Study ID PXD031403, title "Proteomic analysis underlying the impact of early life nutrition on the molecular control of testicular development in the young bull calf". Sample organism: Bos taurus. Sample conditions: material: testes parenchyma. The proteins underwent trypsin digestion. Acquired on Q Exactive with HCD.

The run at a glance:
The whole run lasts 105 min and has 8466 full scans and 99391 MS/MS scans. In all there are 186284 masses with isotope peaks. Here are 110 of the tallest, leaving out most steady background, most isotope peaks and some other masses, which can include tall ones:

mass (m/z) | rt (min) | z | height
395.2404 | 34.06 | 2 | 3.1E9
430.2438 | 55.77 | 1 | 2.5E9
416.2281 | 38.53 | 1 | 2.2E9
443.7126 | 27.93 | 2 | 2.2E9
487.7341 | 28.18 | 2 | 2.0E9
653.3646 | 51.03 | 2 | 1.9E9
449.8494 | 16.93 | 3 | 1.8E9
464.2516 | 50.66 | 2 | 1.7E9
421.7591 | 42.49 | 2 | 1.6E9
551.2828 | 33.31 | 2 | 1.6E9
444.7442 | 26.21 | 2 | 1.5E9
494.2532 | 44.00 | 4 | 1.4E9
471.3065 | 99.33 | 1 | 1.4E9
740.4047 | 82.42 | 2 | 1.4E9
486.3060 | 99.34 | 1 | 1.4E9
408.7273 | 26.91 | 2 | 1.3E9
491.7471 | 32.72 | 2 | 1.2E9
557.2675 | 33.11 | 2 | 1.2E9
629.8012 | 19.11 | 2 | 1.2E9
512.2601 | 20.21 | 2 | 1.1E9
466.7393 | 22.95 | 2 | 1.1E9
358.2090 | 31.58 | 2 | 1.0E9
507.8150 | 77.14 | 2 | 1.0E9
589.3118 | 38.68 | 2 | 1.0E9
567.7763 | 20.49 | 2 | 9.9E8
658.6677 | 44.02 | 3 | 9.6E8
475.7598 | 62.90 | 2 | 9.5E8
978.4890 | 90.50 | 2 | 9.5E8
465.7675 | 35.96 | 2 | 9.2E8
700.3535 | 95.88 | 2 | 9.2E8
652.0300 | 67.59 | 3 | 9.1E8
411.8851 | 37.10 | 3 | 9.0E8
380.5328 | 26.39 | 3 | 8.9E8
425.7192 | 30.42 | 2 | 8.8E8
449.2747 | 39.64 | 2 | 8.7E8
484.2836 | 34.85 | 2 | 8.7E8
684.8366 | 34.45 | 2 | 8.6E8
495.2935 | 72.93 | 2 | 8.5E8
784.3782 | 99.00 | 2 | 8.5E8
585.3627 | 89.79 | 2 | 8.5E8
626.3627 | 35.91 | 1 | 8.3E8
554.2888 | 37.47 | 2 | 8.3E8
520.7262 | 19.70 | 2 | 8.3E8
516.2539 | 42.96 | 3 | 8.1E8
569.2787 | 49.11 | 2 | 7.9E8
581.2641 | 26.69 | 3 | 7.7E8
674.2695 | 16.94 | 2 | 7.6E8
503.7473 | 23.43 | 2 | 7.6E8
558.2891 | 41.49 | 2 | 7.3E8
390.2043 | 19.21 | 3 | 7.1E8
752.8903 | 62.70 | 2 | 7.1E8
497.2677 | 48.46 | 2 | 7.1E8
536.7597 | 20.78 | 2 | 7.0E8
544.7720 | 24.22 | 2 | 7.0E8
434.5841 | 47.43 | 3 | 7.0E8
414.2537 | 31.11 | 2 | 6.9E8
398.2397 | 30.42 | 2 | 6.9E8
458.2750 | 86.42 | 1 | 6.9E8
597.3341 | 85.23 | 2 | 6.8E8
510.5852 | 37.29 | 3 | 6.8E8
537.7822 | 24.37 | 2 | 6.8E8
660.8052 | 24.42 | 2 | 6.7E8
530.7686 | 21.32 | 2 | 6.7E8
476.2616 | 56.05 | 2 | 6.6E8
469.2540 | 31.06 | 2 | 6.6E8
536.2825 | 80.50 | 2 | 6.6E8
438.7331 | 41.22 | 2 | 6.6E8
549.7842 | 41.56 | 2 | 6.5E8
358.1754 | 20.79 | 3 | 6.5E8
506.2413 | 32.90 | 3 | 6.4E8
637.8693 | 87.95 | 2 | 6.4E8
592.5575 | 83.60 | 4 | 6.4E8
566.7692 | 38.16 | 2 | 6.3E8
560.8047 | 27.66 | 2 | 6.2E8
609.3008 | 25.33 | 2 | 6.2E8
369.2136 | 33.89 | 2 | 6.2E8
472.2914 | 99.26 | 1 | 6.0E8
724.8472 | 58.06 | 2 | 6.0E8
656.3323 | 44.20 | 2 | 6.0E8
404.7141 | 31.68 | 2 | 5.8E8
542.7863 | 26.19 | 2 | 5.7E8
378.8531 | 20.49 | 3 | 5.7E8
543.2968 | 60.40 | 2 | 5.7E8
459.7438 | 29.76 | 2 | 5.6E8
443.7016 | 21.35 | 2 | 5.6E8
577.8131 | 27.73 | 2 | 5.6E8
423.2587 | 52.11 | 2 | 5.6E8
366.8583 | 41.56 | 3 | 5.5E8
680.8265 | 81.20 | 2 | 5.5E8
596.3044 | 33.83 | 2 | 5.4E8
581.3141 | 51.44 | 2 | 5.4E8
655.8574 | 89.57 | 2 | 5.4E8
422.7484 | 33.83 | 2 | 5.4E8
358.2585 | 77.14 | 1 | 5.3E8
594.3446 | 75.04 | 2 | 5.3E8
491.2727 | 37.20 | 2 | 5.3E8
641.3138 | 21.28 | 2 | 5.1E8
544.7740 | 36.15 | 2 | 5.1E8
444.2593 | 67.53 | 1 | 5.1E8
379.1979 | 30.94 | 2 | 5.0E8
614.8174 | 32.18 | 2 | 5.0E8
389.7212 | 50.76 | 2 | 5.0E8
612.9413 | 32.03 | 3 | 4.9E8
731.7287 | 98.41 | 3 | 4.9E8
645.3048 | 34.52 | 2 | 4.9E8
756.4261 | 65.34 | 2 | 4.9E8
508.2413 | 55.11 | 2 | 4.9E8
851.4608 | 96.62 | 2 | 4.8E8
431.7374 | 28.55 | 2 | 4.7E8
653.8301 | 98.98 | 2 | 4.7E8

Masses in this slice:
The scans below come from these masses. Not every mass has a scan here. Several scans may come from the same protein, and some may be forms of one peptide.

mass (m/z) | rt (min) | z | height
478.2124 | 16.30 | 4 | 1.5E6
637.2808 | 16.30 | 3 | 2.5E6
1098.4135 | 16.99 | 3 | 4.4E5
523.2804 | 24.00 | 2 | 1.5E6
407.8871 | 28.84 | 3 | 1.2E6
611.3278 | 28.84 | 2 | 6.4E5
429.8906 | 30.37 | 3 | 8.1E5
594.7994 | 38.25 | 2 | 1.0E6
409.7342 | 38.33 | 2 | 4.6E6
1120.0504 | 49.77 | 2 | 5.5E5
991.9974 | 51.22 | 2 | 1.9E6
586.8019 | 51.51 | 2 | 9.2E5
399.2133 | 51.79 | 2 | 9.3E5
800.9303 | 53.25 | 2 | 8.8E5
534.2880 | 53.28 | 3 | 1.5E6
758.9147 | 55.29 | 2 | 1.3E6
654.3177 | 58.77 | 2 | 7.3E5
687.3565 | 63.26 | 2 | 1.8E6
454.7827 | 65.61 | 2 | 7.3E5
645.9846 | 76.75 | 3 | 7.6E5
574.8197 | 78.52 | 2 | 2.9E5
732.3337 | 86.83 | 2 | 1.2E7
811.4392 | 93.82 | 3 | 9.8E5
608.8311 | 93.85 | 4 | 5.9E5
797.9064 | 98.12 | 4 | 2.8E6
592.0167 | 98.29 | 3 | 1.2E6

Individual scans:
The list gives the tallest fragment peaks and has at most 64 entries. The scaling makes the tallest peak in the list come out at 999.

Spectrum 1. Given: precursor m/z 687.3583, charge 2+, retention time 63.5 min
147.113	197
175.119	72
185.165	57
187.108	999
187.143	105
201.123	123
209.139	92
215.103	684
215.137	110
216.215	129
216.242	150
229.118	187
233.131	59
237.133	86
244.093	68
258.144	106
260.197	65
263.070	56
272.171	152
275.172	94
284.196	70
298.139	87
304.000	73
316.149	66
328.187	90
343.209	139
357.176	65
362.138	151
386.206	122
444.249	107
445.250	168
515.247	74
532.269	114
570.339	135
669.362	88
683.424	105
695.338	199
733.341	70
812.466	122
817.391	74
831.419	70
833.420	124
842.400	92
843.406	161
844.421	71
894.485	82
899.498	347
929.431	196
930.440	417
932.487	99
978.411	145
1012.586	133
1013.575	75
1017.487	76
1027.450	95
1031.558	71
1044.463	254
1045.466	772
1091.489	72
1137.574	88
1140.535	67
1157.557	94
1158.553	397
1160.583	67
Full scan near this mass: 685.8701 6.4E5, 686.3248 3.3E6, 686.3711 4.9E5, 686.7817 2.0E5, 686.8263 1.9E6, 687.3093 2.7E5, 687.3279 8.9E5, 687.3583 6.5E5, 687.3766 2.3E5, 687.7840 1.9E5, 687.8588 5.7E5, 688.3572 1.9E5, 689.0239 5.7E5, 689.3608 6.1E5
Ion assignments:
ion	m/z
a2	187.108
b2	215.103
y8	899.498
y2	272.171
b3	362.138
y3	343.209
y5	570.339
y9	1012.586
y7	812.466
y6	683.424
b3-CH4SO	298.139
y1	175.119
internal-EIN	357.176
Potential peptides:
#1 VDM(+15.99)LSEINIAPR | 99%
From: CCR4-NOT transcription complex subunit 1 (CNOT1, F1MHU9)
Another precursor seems to contribute: DVIDSFYQEQK (2+, m/z 686.33): y1 147.113, y2 275.172, b3 328.187, y5 695.338, y6 842.400, y8 1044.463, y9 1157.557

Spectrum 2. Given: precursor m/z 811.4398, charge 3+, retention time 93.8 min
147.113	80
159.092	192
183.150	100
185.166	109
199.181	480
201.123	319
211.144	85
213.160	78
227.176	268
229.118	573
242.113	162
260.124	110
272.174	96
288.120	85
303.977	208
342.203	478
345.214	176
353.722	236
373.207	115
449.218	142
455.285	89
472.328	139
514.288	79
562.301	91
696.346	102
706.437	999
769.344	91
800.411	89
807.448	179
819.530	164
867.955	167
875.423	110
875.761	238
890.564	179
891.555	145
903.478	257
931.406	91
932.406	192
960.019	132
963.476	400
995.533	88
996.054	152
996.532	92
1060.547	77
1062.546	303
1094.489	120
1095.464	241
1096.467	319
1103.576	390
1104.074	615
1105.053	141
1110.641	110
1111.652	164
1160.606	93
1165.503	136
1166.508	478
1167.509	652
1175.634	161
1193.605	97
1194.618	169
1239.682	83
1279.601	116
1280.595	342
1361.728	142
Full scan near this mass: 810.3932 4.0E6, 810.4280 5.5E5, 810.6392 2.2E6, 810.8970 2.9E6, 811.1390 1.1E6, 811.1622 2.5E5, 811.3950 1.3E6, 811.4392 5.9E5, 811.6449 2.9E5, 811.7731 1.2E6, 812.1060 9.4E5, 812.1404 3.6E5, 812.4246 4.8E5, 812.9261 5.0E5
Ion assignments:
ion	m/z
y20^2+ M+1	1104.074
a2	199.181
y20^2+	1103.576
b2	227.176
y16^2+	903.478
y15^2+	867.955
y17^2+	960.019
y18^2+	995.533
y1	147.113
b5	514.288
Potential peptides:
#1 ILSEALATLATEHHELEQSLVK | 90%
From: Oxysterol-binding protein (OSBPL1A, A0A3Q1MG93)
Another precursor seems to contribute: YVWLVYEQEGPLK (2+, m/z 812.43): b3 449.218, b4 562.301, y7 800.411, y8 963.476, y9 1062.546, y10 1175.634

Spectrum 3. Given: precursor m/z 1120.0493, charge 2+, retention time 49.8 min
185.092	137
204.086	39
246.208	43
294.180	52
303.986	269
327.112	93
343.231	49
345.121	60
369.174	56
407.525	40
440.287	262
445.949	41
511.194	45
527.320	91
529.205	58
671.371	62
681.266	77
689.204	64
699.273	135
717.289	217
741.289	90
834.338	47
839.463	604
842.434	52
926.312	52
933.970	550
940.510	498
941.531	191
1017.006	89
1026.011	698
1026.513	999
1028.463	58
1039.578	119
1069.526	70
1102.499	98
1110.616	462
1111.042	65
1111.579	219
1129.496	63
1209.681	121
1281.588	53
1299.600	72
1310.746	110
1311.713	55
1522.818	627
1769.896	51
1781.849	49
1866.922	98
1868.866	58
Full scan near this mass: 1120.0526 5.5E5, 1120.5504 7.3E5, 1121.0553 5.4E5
Ion assignments:
ion	m/z
y21^2+ M+1	1026.513
y21^2+	1026.011
y16	1522.818
y9	839.463
y19^2+	933.970
y10	940.510
y12	1110.616
y4	440.287
b7	717.289
internal-SP	185.092
b7-H2O	699.273
y13	1209.681
y11	1039.578
y14	1310.746
y19	1866.922
internal-PSC(+57.02)-H2O	327.112
y5	527.320
y21-H2O^2+	1017.006
b13	1299.600
y22^2+	1069.526
precursor-H2O^2+	1111.042
b11	1129.496
y7	671.371
internal-PSC(+57.02)	345.121
internal-PSPSC(+57.02)	529.205
b13-H2O	1281.588
internal-PPV	294.180
y18	1769.896
y3	343.231
Potential peptides:
#1 TSPSPSC(+57.02)PDTVAVTPAGSSPPVK | 99%
From: Actin filament-associated protein 1-like 2 (AFAP1L2, Q17R10)

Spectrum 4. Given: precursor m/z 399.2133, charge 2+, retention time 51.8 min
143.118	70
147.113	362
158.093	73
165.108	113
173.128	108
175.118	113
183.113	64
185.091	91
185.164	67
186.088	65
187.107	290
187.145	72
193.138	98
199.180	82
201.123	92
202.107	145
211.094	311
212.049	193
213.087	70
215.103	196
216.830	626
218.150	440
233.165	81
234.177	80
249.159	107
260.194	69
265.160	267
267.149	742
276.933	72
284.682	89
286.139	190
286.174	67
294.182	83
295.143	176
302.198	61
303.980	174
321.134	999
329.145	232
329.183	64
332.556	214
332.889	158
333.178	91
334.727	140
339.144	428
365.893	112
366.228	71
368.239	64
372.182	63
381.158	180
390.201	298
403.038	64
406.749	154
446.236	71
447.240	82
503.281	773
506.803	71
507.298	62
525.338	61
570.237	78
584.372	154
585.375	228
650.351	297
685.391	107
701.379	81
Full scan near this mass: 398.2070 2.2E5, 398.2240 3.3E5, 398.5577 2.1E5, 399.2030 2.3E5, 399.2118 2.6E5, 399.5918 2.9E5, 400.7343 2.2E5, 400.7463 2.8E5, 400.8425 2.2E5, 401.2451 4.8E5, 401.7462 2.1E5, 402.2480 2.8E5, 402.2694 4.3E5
Ion assignments:
ion	m/z
y5	503.281
a2	267.149
y2	218.150
y1	147.113
y4	390.201
y6	650.351
internal-IGD	286.139
b2	295.143
y2-NH3	201.123
y3	333.178
b4-H2O	447.240
y4-H2O	372.182
Potential peptides:
#1 FFIGDAK | 99%
From: Aquaporin-8 (AQP8, A0A3S5ZPM1)

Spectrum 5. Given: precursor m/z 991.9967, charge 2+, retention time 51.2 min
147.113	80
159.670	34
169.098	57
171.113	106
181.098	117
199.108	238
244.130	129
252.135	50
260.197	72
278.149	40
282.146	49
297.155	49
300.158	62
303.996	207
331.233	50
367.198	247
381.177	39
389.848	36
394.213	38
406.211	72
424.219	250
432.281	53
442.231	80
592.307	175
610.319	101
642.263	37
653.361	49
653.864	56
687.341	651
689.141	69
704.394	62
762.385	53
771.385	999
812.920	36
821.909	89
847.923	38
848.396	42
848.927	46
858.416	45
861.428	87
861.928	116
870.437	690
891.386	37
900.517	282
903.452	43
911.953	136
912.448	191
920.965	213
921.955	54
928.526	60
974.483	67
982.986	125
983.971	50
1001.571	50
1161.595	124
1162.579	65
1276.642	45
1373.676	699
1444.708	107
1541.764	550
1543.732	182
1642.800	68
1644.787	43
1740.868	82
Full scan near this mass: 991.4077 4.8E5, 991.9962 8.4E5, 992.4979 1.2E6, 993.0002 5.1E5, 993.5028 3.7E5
Ion assignments:
ion	m/z
y15^2+	771.385
y13	1373.676
y17^2+	870.437
y13^2+	687.341
y15	1541.764
y9	900.517
b5-H2O	424.219
internal-PTPA	367.198
internal-TP	199.108
y18^2+	920.965
y18-NH3^2+	912.448
b7-H2O	592.307
y18-H2O^2+	911.953
b3	244.130
precursor-H2O^2+	982.986
y11	1161.595
internal-TP-H2O	181.098
y17-NH3^2+	861.928
y14	1444.708
internal-TP-CO	171.113
b7	610.319
y16^2+	821.909
y17-H2O^2+	861.428
b5	442.231
y1	147.113
y2	260.197
y16	1642.800
y7	704.394
internal-TPT	300.158
internal-PA	169.098
y4	432.281
y15-H2O^2+	762.385
y10	1001.571
y3	331.233
internal-TPT-H2O	282.146
internal-PAPD	381.177
Potential peptides:
#1 AATPTPAPDC(+57.02)TPVNSATALK | 99%
From: Actin filament-associated protein 1-like 2 (AFAP1L2, Q17R10)

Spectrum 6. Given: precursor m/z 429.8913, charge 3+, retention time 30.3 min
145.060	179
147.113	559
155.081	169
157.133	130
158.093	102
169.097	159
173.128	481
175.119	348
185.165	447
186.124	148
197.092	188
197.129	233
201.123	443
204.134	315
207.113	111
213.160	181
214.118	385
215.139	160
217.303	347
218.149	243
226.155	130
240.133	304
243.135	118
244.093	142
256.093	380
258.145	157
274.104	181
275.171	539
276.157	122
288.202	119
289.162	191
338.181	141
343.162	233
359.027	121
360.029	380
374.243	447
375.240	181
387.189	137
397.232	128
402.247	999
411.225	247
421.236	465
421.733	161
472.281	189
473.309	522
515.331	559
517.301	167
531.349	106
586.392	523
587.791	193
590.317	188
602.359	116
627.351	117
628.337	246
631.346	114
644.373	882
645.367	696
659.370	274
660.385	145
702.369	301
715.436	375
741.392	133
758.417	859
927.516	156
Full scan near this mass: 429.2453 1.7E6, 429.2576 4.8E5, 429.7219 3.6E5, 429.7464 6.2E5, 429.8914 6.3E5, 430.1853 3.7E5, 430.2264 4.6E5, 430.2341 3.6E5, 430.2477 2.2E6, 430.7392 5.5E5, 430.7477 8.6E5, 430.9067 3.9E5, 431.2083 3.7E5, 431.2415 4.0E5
Ion assignments:
ion	m/z
y1	147.113
a2	173.128
b2	201.123
y6	702.369
y10^2+	587.791
y4-H2O	472.281
y2-H2O	258.145
y8	927.516
y2	276.157
Potential peptides:
#1 LSC(+57.02)PKPDITEK | 90%
From: Actin filament-associated protein 1-like 2 (AFAP1L2, Q17R10)
Another precursor seems to contribute: GSELVVAGK (2+, m/z 430.25): b2 145.060, y2 204.134, b3 274.104, y3 275.171, y4 374.243, b4 387.189, y5 473.309, y6 586.392, y7 715.436

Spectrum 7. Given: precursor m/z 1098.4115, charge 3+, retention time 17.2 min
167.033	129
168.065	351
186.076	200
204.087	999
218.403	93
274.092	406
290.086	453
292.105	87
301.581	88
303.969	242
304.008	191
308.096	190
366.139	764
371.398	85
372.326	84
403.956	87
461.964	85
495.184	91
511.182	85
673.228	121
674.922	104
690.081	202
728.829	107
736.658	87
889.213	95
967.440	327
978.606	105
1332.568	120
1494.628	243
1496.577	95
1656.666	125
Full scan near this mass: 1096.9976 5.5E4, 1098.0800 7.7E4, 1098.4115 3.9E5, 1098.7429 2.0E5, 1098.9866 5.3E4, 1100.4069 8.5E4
Ion assignments: nothing assigned
Potential peptides: none found

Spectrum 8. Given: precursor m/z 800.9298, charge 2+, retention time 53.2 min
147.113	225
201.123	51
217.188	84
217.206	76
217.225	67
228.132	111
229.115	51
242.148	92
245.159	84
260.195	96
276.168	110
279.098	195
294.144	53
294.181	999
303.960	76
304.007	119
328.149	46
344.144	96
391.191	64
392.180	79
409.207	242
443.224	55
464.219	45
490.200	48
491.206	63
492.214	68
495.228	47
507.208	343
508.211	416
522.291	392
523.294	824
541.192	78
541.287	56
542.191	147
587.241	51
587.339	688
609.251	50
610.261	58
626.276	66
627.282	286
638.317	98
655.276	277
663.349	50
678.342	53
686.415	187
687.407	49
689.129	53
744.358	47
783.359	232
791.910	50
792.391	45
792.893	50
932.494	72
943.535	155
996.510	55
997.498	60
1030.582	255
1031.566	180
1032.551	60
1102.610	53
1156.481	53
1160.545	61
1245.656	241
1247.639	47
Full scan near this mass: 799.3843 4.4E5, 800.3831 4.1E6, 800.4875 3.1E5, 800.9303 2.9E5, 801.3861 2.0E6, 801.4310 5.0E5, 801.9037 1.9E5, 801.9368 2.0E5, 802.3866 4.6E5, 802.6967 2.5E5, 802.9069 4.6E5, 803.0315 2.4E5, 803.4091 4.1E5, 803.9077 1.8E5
Ion assignments:
ion	m/z
y5	587.339
y10	1030.582
y12	1245.656
y1	147.113
y6	686.415
y9	943.535
b3	228.132
y2	260.195
b11-NH3	997.498
b11-H2O	996.510
b5	443.224
precursor-H2O^2+	791.910
internal-PTE	328.149
Potential peptides:
#1 GGLQSQSGTVVPTEIK | 99%
From: Transcription factor 12 (TCF12, F1MV33)

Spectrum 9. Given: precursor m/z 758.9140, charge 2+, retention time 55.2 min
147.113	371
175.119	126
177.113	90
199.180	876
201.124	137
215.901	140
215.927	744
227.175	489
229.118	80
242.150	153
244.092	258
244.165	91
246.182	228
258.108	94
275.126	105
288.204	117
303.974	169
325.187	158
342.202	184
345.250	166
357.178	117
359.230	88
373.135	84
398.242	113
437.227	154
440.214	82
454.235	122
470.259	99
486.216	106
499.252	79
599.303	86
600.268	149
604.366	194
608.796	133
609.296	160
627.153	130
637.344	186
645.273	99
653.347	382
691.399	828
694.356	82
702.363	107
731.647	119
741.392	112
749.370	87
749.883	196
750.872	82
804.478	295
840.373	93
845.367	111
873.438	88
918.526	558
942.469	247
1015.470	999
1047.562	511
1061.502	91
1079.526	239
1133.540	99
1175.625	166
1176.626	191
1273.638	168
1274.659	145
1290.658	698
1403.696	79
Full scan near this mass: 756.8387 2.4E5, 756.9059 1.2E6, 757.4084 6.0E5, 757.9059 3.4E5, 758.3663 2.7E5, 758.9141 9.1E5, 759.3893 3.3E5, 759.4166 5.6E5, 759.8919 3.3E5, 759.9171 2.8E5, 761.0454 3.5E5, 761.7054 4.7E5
Ion assignments:
ion	m/z
a2	199.180
y7	691.399
y12	1290.658
y9	918.526
y10	1047.562
b2	227.175
y1	147.113
y8	804.478
internal-DQ	244.092
y2	246.182
y6	604.366
y11 M+1	1176.626
b3	342.202
y12-NH3	1273.638
y3	345.250
y11	1175.625
internal-LS	201.124
internal-LDQ	357.178
internal-LDQE	486.216
b4	470.259
internal-QE	258.108
b5	599.303
internal-DQE	373.135
internal-LD	229.118
Potential peptides:
#1 ILDQENLSSTAVVK | 99%
From: Actin filament-associated protein 1-like 2 (AFAP1L2, Q17R10)

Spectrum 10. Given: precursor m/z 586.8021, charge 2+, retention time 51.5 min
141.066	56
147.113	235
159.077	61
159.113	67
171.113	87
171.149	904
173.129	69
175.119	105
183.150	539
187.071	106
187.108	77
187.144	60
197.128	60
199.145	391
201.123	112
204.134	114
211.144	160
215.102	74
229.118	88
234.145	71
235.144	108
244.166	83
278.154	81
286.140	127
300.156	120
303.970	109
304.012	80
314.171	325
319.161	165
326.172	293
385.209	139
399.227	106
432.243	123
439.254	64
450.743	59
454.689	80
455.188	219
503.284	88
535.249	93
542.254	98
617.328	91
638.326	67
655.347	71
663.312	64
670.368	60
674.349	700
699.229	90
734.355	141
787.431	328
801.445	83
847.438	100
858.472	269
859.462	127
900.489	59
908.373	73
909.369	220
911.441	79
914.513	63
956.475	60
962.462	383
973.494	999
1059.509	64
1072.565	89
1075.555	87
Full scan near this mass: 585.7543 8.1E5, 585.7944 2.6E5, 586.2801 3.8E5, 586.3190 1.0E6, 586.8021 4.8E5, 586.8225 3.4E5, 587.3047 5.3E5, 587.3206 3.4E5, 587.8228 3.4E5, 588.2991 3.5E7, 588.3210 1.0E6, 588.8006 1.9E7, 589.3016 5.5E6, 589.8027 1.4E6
Ion assignments:
ion	m/z
a2	183.150
y9	962.462
b3	326.172
y1	147.113
b2	211.144
y7	734.355
internal-DLA	300.156
y8	847.438
y5	535.249
y10	1075.555
y2	278.154
y6	663.312
b4	439.254
Potential peptides:
#1 PLDLAQGAEMK | 99%
From: Oxysterol-binding protein (OSBPL1A, A0A3Q1MG93)

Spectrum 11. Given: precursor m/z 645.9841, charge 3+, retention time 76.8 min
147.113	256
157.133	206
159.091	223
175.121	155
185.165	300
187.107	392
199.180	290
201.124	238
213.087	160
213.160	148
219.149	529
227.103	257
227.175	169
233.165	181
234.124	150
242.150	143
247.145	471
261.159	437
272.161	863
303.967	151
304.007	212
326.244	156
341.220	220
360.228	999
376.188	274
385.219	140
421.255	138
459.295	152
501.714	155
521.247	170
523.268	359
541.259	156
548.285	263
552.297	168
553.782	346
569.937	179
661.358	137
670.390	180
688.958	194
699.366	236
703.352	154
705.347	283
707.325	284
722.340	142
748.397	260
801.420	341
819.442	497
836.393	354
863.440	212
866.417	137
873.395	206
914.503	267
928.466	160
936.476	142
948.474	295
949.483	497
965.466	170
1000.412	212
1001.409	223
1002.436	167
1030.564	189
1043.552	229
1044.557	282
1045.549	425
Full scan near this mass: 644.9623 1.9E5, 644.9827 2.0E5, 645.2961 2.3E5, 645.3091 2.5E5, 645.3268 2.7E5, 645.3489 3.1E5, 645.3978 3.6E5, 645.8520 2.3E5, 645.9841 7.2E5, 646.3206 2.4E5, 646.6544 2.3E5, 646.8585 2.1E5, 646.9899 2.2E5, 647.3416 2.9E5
Ion assignments:
ion	m/z
internal-ASI	272.161
y7	819.442
y9	1045.549
y9^2+	523.268
y7-H2O	801.420
y8	948.474
b6	707.325
y4	548.285
y6	748.397
imm W	159.091
b8-H2O	873.395
b5	521.247
y1	175.121
y5	661.358
Potential peptides:
#1 SAPHQWPSPEASIELMR | 99%
From: Actin filament-associated protein 1-like 2 (AFAP1L2, Q17R10)

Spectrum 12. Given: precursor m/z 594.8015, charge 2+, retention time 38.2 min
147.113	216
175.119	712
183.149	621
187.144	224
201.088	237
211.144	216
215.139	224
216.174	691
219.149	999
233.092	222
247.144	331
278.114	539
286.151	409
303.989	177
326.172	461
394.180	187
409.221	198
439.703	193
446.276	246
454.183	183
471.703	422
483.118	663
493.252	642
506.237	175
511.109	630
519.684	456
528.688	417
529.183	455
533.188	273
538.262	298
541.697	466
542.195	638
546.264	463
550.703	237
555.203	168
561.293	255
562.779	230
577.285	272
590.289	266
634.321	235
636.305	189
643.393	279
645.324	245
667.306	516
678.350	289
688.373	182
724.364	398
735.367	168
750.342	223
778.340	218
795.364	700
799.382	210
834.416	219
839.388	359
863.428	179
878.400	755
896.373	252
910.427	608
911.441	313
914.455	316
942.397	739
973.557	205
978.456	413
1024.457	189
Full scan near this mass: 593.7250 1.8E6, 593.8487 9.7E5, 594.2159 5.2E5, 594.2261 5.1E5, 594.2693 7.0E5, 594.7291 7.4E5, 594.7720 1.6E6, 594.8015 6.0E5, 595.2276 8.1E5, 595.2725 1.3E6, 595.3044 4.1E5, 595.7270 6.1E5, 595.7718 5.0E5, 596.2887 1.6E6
Against scan 10, the neutral mass is about 16.00 Da heavier. Shared peaks include that scan's b2, b3 and y1. Shifted by that mass: scan 10's y7 to 750.342, y8 to 863.428, y9 to 978.456.
Ion assignments:
ion	m/z
a2	183.149
b3	326.172
y9	978.456
y9-CH4SO	914.455
b7-NH3	678.350
y7	750.342
y1	147.113
b2	211.144
y8	863.428
Potential peptides:
#1 PLDLAQGAEM(+15.99)K | 65%
From: Oxysterol-binding protein (OSBPL1A, A0A3Q1MG93), if the peptide is right

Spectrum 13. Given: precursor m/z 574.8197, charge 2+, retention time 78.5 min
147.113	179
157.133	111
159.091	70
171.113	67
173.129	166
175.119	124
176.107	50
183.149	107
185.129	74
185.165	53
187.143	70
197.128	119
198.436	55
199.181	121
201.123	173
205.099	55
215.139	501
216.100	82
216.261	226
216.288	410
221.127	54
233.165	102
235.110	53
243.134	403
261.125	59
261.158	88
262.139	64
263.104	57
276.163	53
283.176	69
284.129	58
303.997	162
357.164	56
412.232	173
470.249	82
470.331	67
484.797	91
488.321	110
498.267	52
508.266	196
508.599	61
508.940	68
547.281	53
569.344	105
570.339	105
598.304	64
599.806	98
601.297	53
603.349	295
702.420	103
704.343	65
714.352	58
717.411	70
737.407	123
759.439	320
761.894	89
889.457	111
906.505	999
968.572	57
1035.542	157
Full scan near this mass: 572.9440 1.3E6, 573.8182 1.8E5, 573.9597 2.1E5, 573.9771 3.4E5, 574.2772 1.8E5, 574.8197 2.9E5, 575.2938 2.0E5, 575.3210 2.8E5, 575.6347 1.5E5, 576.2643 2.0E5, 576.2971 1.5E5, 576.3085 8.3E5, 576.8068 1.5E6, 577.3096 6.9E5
Ion assignments:
ion	m/z
y8	906.505
a2	215.139
b2	243.134
y7	759.439
y5	603.349
y9	1035.542
y1	175.119
y4	488.321
y6	702.420
y2	276.163
Potential peptides:
#1 IEFGVDVITR | 99%
From: Phosphoribosylaminoimidazole carboxylase (PAICS, F1MN04)

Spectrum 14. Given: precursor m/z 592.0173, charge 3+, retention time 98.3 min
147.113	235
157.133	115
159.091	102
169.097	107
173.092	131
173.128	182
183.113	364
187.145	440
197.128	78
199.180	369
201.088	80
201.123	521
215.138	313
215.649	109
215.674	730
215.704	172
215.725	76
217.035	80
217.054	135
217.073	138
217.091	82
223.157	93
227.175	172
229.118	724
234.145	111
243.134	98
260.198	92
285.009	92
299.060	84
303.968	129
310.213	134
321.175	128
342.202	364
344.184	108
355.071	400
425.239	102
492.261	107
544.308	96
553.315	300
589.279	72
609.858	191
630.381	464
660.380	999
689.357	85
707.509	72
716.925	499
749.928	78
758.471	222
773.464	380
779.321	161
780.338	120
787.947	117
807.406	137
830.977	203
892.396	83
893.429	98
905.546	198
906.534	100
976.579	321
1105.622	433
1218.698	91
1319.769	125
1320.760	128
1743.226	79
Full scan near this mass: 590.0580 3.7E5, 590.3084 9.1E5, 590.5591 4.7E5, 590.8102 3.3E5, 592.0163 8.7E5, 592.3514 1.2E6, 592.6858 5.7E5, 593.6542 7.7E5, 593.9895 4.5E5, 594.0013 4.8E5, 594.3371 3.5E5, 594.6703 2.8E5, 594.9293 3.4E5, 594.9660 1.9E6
Ion assignments:
ion	m/z
y12^2+	660.380
b2	229.118
a2	201.123
y13^2+	716.925
y6	630.381
internal-IT-CO	187.145
y10	1105.622
y14^2+	773.464
internal-LI-CO	199.180
b3	342.202
y9	976.579
internal-IT	215.138
y10^2+	553.315
y1	147.113
y7	758.471
y15^2+	830.977
y8	905.546
y11^2+	609.858
internal-LI	227.175
internal-PVL	310.213
internal-EA-CO	173.092
y3	321.175
y2	234.145
internal-IE	243.134
y10-H2O^2+	544.308
y11	1218.698
internal-EA	201.088
internal-PV	197.128
Potential peptides:
#1 LDLITIEAFKPVLSSK | 99%
From: Proteasome assembly chaperone 1 (PSMG1, Q0P5F2)

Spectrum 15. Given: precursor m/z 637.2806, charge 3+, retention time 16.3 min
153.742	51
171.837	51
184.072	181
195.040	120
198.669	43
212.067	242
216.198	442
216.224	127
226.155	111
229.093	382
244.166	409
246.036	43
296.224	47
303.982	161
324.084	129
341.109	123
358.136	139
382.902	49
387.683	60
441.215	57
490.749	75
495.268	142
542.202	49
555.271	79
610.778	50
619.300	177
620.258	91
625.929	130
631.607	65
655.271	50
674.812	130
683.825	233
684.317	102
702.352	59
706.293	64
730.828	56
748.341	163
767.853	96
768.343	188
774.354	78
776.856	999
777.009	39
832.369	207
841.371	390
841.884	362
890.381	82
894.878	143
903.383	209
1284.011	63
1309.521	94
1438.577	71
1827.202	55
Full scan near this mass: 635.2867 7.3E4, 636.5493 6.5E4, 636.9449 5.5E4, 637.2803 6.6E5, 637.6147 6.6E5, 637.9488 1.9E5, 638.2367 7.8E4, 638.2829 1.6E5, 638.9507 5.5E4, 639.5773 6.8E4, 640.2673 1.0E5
Ion assignments:
ion	m/z
y13^2+	776.856
y2	244.166
y14^2+	841.371
b2	229.093
b2-NH3	212.067
y11^2+	683.825
y14-H2O^2+	832.369
y13-NH3^2+	768.343
y10^2+	619.300
y12^2+	748.341
y4	495.268
b3	358.136
y11-H2O^2+	674.812
b3-NH3	341.109
y2-H2O	226.155
y13-H2O^2+	767.853
y9^2+	555.271
y8^2+	490.749
precursor-NH3^3+	631.607
y7^2+	441.215
Potential peptides:
#1 NNEGEEQEVRDDNHPK | 99%
From: Golgi integral membrane protein 4 (GOLIM4, E1BAB5)

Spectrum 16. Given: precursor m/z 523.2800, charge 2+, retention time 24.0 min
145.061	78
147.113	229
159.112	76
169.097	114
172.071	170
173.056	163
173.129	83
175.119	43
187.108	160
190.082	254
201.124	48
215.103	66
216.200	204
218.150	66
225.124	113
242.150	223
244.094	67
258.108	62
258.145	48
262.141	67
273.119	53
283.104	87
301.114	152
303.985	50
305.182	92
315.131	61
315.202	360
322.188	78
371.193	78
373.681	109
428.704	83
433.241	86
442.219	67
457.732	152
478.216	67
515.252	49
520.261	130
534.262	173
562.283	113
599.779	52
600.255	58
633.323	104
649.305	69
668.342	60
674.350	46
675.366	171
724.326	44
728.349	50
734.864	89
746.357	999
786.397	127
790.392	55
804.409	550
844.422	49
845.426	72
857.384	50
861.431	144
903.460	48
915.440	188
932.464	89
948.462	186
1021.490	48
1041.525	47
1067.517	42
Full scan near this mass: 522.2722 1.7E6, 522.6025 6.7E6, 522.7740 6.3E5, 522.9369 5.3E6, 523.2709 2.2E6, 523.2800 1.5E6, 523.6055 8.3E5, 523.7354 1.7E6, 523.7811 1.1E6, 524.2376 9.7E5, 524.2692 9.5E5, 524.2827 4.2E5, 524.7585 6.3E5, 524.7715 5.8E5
Ion assignments:
ion	m/z
y7	804.409
y1	147.113
b2	242.150
y8-NH3	915.440
y6	675.366
y8-H2O^2+	457.732
y7-H2O	786.397
b2-NH3	225.124
y5	562.283
y3	305.182
y8	932.464
y4	433.241
b3	371.193
y2	218.150
y2-NH3	201.124
Potential peptides:
#1 IQELEQSAK | 99%
From: BCL2 interacting protein 1 (BNIP1, A0ABI0NZA1)

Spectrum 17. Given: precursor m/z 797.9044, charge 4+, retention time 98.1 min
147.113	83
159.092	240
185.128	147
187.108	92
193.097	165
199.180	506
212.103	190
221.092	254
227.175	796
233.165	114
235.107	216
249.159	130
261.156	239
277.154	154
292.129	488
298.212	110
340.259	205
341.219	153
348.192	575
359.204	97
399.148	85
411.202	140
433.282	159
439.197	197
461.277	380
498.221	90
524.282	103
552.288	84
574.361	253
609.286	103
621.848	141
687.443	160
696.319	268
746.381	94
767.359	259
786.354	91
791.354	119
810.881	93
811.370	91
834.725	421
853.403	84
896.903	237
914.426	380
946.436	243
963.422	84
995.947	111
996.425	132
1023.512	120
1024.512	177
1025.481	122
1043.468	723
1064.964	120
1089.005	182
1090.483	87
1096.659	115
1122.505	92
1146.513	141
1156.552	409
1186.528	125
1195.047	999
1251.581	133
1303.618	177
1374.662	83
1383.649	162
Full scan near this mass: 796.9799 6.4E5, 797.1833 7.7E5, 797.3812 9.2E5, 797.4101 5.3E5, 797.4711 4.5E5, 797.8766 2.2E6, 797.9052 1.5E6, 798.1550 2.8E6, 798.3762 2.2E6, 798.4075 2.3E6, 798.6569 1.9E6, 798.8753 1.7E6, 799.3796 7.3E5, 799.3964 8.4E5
Ion assignments:
ion	m/z
y21^2+	1195.047
b2	227.175
internal-IYA	348.192
a2	199.180
y22^3+	834.725
internal-LIYA	461.277
y12^2+	767.359
b5	574.361
y16^2+	946.436
y2	261.156
y15^2+	896.903
b3	340.259
y19^2+	1089.005
b6	687.443
y20^2+	1146.513
y22^2+	1251.581
y21-NH3^2+	1186.528
internal-AIL	298.212
y13^2+	810.881
y6	786.354
internal-PDGEV	498.221
internal-PDGE	399.148
y1	147.113
Potential peptides:
#1 LLIYAILPDGEVVGDSARYEVEHC(+57.02)LDNK | 99%
From: a variant or close relative of Alpha-2-macroglobulin (A2M, Q7SIH1)
Another precursor seems to contribute: GYAFIEFASFEDAK (2+, m/z 797.88): b2 221.092, b3 292.129, b4 439.197, y5 609.286, y6 696.319, y8 914.426, y9 1043.468, y10 1156.552, y11 1303.618, y12 1374.662

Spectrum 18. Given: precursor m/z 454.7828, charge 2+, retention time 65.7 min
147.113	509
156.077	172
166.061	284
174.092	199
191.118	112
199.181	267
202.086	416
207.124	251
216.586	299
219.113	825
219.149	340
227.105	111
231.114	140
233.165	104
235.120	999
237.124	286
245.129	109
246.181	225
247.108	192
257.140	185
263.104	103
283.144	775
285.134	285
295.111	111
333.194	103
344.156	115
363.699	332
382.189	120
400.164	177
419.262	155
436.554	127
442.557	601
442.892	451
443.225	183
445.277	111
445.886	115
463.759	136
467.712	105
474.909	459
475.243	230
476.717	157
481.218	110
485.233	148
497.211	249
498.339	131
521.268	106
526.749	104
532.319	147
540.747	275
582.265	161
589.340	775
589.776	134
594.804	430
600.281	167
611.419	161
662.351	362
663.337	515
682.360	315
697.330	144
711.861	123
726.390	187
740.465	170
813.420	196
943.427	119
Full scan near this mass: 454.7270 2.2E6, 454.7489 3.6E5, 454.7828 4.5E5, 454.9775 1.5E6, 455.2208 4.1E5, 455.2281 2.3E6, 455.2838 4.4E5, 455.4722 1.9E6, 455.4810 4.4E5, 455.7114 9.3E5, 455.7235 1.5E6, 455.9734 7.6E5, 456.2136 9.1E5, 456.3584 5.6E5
Ion assignments:
ion	m/z
y6	740.465
y5	611.419
y7^2+	419.262
y4	498.339
Potential peptides:
#1 APELLLPR | 90%
From: HAUS augmin like complex subunit 5 (HAUS5, F1N7Z4)

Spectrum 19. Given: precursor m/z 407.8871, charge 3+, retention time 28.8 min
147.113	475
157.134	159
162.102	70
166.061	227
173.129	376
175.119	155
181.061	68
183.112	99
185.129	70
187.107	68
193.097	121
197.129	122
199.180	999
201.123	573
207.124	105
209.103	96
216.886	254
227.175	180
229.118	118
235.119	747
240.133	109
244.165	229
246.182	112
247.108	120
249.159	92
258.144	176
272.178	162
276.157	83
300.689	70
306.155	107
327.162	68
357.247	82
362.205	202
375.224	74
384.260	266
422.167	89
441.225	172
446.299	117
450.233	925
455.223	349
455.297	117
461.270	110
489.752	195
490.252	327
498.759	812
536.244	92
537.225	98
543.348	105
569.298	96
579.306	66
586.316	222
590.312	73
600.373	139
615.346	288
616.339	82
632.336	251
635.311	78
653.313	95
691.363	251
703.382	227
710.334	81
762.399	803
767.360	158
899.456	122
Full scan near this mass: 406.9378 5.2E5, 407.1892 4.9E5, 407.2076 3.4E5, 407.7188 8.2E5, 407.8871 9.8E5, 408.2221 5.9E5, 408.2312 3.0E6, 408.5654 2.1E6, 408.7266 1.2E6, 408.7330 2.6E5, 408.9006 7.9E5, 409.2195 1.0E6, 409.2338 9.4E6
Ion assignments:
ion	m/z
y1	147.113
y9^2+	455.223
y4	490.252
b4	384.260
y2-H2O	258.144
y7	767.360
b5	455.297
b2-NH3	183.112
y5	653.313
y2	276.157
y6	710.334
y5-H2O	635.311
y3	375.224
y5^2+	327.162
Potential peptides:
#1 KALAAGGYDVEK | 99%
From: H1.5 linker histone, cluster member (H1-5, A0AAA9S219)

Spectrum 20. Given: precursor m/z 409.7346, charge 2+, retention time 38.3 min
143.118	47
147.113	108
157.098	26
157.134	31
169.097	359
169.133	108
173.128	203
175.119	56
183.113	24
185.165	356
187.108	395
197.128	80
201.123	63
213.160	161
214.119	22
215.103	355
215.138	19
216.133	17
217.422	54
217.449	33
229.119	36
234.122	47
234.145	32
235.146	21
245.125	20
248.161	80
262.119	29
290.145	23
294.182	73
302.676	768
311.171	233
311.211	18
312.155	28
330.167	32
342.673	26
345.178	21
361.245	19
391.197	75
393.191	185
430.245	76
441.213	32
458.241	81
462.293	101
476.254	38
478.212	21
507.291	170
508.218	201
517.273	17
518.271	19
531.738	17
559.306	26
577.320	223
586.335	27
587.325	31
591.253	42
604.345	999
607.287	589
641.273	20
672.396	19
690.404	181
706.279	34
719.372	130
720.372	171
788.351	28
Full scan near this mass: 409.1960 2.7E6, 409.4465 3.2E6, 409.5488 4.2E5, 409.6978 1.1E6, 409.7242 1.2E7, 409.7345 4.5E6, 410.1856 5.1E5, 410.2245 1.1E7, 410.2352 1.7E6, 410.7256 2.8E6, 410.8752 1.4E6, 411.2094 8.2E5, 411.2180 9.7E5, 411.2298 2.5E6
Ion assignments:
ion	m/z
y5	577.320
y6	690.404
y1	147.113
y4	462.293
y2	248.161
y5-H2O	559.306
y6-H2O	672.396
y3	361.245
Potential peptides:
#1 GALDTLTK | 90%
From: L-xylulose reductase (DCXR, Q1JP75)
Another precursor seems to contribute: VDPVNFK (2+, m/z 409.72): b2 215.103, y2 294.182, b3 312.155, y4 507.291, y5 604.345, y6 719.372

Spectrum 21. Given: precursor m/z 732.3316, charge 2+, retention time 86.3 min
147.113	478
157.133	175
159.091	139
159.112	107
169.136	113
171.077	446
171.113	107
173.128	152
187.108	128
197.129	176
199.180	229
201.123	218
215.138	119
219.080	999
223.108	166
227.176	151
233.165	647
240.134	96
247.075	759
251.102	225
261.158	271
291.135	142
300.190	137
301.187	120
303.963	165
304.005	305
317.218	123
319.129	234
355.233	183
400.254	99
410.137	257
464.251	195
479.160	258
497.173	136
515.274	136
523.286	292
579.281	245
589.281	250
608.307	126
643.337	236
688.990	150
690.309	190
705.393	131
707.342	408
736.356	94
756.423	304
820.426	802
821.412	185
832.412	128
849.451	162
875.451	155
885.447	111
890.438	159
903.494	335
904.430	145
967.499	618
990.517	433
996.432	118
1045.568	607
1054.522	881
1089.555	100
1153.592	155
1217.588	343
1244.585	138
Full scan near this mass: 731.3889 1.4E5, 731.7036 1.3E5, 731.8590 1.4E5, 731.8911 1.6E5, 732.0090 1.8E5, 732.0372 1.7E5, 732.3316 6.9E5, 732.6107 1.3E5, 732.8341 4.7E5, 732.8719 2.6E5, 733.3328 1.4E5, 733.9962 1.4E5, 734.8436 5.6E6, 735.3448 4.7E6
Ion assignments:
ion	m/z
a2	219.080
y9	1054.522
y7	820.426
b2	247.075
internal-FL-CO	233.165
y8	967.499
y1	147.113
y6	707.342
y10	1217.588
y8-CH4SO	903.494
y7-CH4SO	756.423
internal-FL	261.158
b4-H2O	479.160
b3	410.137
y5	579.281
y6-CH4SO	643.337
internal-YS	251.102
y4	464.251
y6-NH3	690.309
internal-YS-CO	223.108
y10-CH4SO	1153.592
y3-NH3	300.190
b4	497.173
y3	317.218
internal-GL	171.113
y4-CH4SO	400.254
Potential peptides:
#1 DMYSFLQDM(+15.99)GLK | 99%
From: Alpha-2-macroglobulin (A2M, Q7SIH1)

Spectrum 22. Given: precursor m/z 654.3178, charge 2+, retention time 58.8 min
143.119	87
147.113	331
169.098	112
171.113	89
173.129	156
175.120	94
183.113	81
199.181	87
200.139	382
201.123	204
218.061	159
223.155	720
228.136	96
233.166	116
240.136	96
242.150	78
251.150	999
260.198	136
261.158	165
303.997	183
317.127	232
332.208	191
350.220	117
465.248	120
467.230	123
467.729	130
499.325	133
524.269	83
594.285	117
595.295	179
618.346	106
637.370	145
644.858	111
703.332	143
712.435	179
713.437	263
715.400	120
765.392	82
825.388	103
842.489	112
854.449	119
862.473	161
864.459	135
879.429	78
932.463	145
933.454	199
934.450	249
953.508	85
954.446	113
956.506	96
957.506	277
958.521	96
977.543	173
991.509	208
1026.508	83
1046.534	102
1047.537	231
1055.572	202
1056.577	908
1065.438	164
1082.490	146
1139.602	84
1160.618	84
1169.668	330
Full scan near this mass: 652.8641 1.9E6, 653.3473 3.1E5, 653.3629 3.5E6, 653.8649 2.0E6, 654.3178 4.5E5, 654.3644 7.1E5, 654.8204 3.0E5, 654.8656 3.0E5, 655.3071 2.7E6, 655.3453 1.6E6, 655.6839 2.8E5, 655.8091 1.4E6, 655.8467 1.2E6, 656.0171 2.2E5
Ion assignments:
ion	m/z
y2-H2O	200.139
y1	147.113
b3	317.127
y9	991.509
y2-NH3	201.123
y8	862.473
b2	218.061
y5	499.325
y7	715.400
Potential peptides:
#1 C(+57.02)GVEFSEPALAK | 90%
From: Mitotic deacetylase associated SANT domain protein (MIDEAS, E1BI11)
Another precursor seems to contribute: HLVDEPQNLIK (2+, m/z 653.36): b2 251.150, y2 260.198, b3 350.220, b4 465.248, b5 594.285, y6 712.435, y8 956.506, b9 1046.534, y9 1055.572

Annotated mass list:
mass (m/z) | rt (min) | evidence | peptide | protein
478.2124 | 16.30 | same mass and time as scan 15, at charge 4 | NNEGEEQEVRDDNHPK | GOLIM4
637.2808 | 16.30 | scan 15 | NNEGEEQEVRDDNHPK | GOLIM4
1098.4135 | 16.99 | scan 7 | unknown | -
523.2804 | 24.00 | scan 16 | IQELEQSAK | BNIP1
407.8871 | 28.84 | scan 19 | KALAAGGYDVEK | H1-5
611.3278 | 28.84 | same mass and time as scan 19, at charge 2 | KALAAGGYDVEK | H1-5
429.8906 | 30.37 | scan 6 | LSC(+57.02)PKPDITEK | AFAP1L2
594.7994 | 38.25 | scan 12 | PLDLAQGAEM(+15.99)K (uncertain) | OSBPL1A, if the peptide is right
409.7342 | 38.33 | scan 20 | GALDTLTK | DCXR
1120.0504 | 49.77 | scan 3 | TSPSPSC(+57.02)PDTVAVTPAGSSPPVK | AFAP1L2
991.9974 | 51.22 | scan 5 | AATPTPAPDC(+57.02)TPVNSATALK | AFAP1L2
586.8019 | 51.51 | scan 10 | PLDLAQGAEMK | OSBPL1A
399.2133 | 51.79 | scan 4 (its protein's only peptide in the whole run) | FFIGDAK | AQP8 (rests on one peptide)
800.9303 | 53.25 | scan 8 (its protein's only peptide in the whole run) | GGLQSQSGTVVPTEIK | TCF12 (rests on one peptide)
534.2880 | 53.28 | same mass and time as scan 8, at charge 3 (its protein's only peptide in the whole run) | GGLQSQSGTVVPTEIK | TCF12 (rests on one peptide)
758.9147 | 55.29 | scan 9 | ILDQENLSSTAVVK | AFAP1L2
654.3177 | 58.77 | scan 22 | C(+57.02)GVEFSEPALAK | MIDEAS
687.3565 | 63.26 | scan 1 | VDM(+15.99)LSEINIAPR | CNOT1
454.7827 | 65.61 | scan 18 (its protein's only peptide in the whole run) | APELLLPR | HAUS5 (rests on one peptide)
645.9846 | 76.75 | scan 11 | SAPHQWPSPEASIELMR | AFAP1L2
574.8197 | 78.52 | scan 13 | IEFGVDVITR | PAICS
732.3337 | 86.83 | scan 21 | DMYSFLQDM(+15.99)GLK | A2M
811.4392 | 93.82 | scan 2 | ILSEALATLATEHHELEQSLVK | OSBPL1A
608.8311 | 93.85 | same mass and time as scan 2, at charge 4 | ILSEALATLATEHHELEQSLVK | OSBPL1A
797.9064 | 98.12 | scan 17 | LLIYAILPDGEVVGDSARYEVEHC(+57.02)LDNK | a variant or close relative of A2M
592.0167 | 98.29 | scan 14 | LDLITIEAFKPVLSSK | PSMG1

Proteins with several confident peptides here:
- Scans 2 and 10: 2 peptides of Oxysterol-binding protein (OSBPL1A, A0A3Q1MG93). These scans cover residues 212-222 and 442-463 of its 1012 residues. Scan 12 may belong here too.
- Scans 3, 5, 6, 9 and 11: 5 peptides of Actin filament-associated protein 1-like 2 (AFAP1L2, Q17R10). These scans cover residues 20-33, 158-174, 290-300, 621-643 and 771-790 of its 817 residues.
- Scans 17 and 21: 2 peptides of Alpha-2-macroglobulin (A2M, Q7SIH1) or of its close relatives.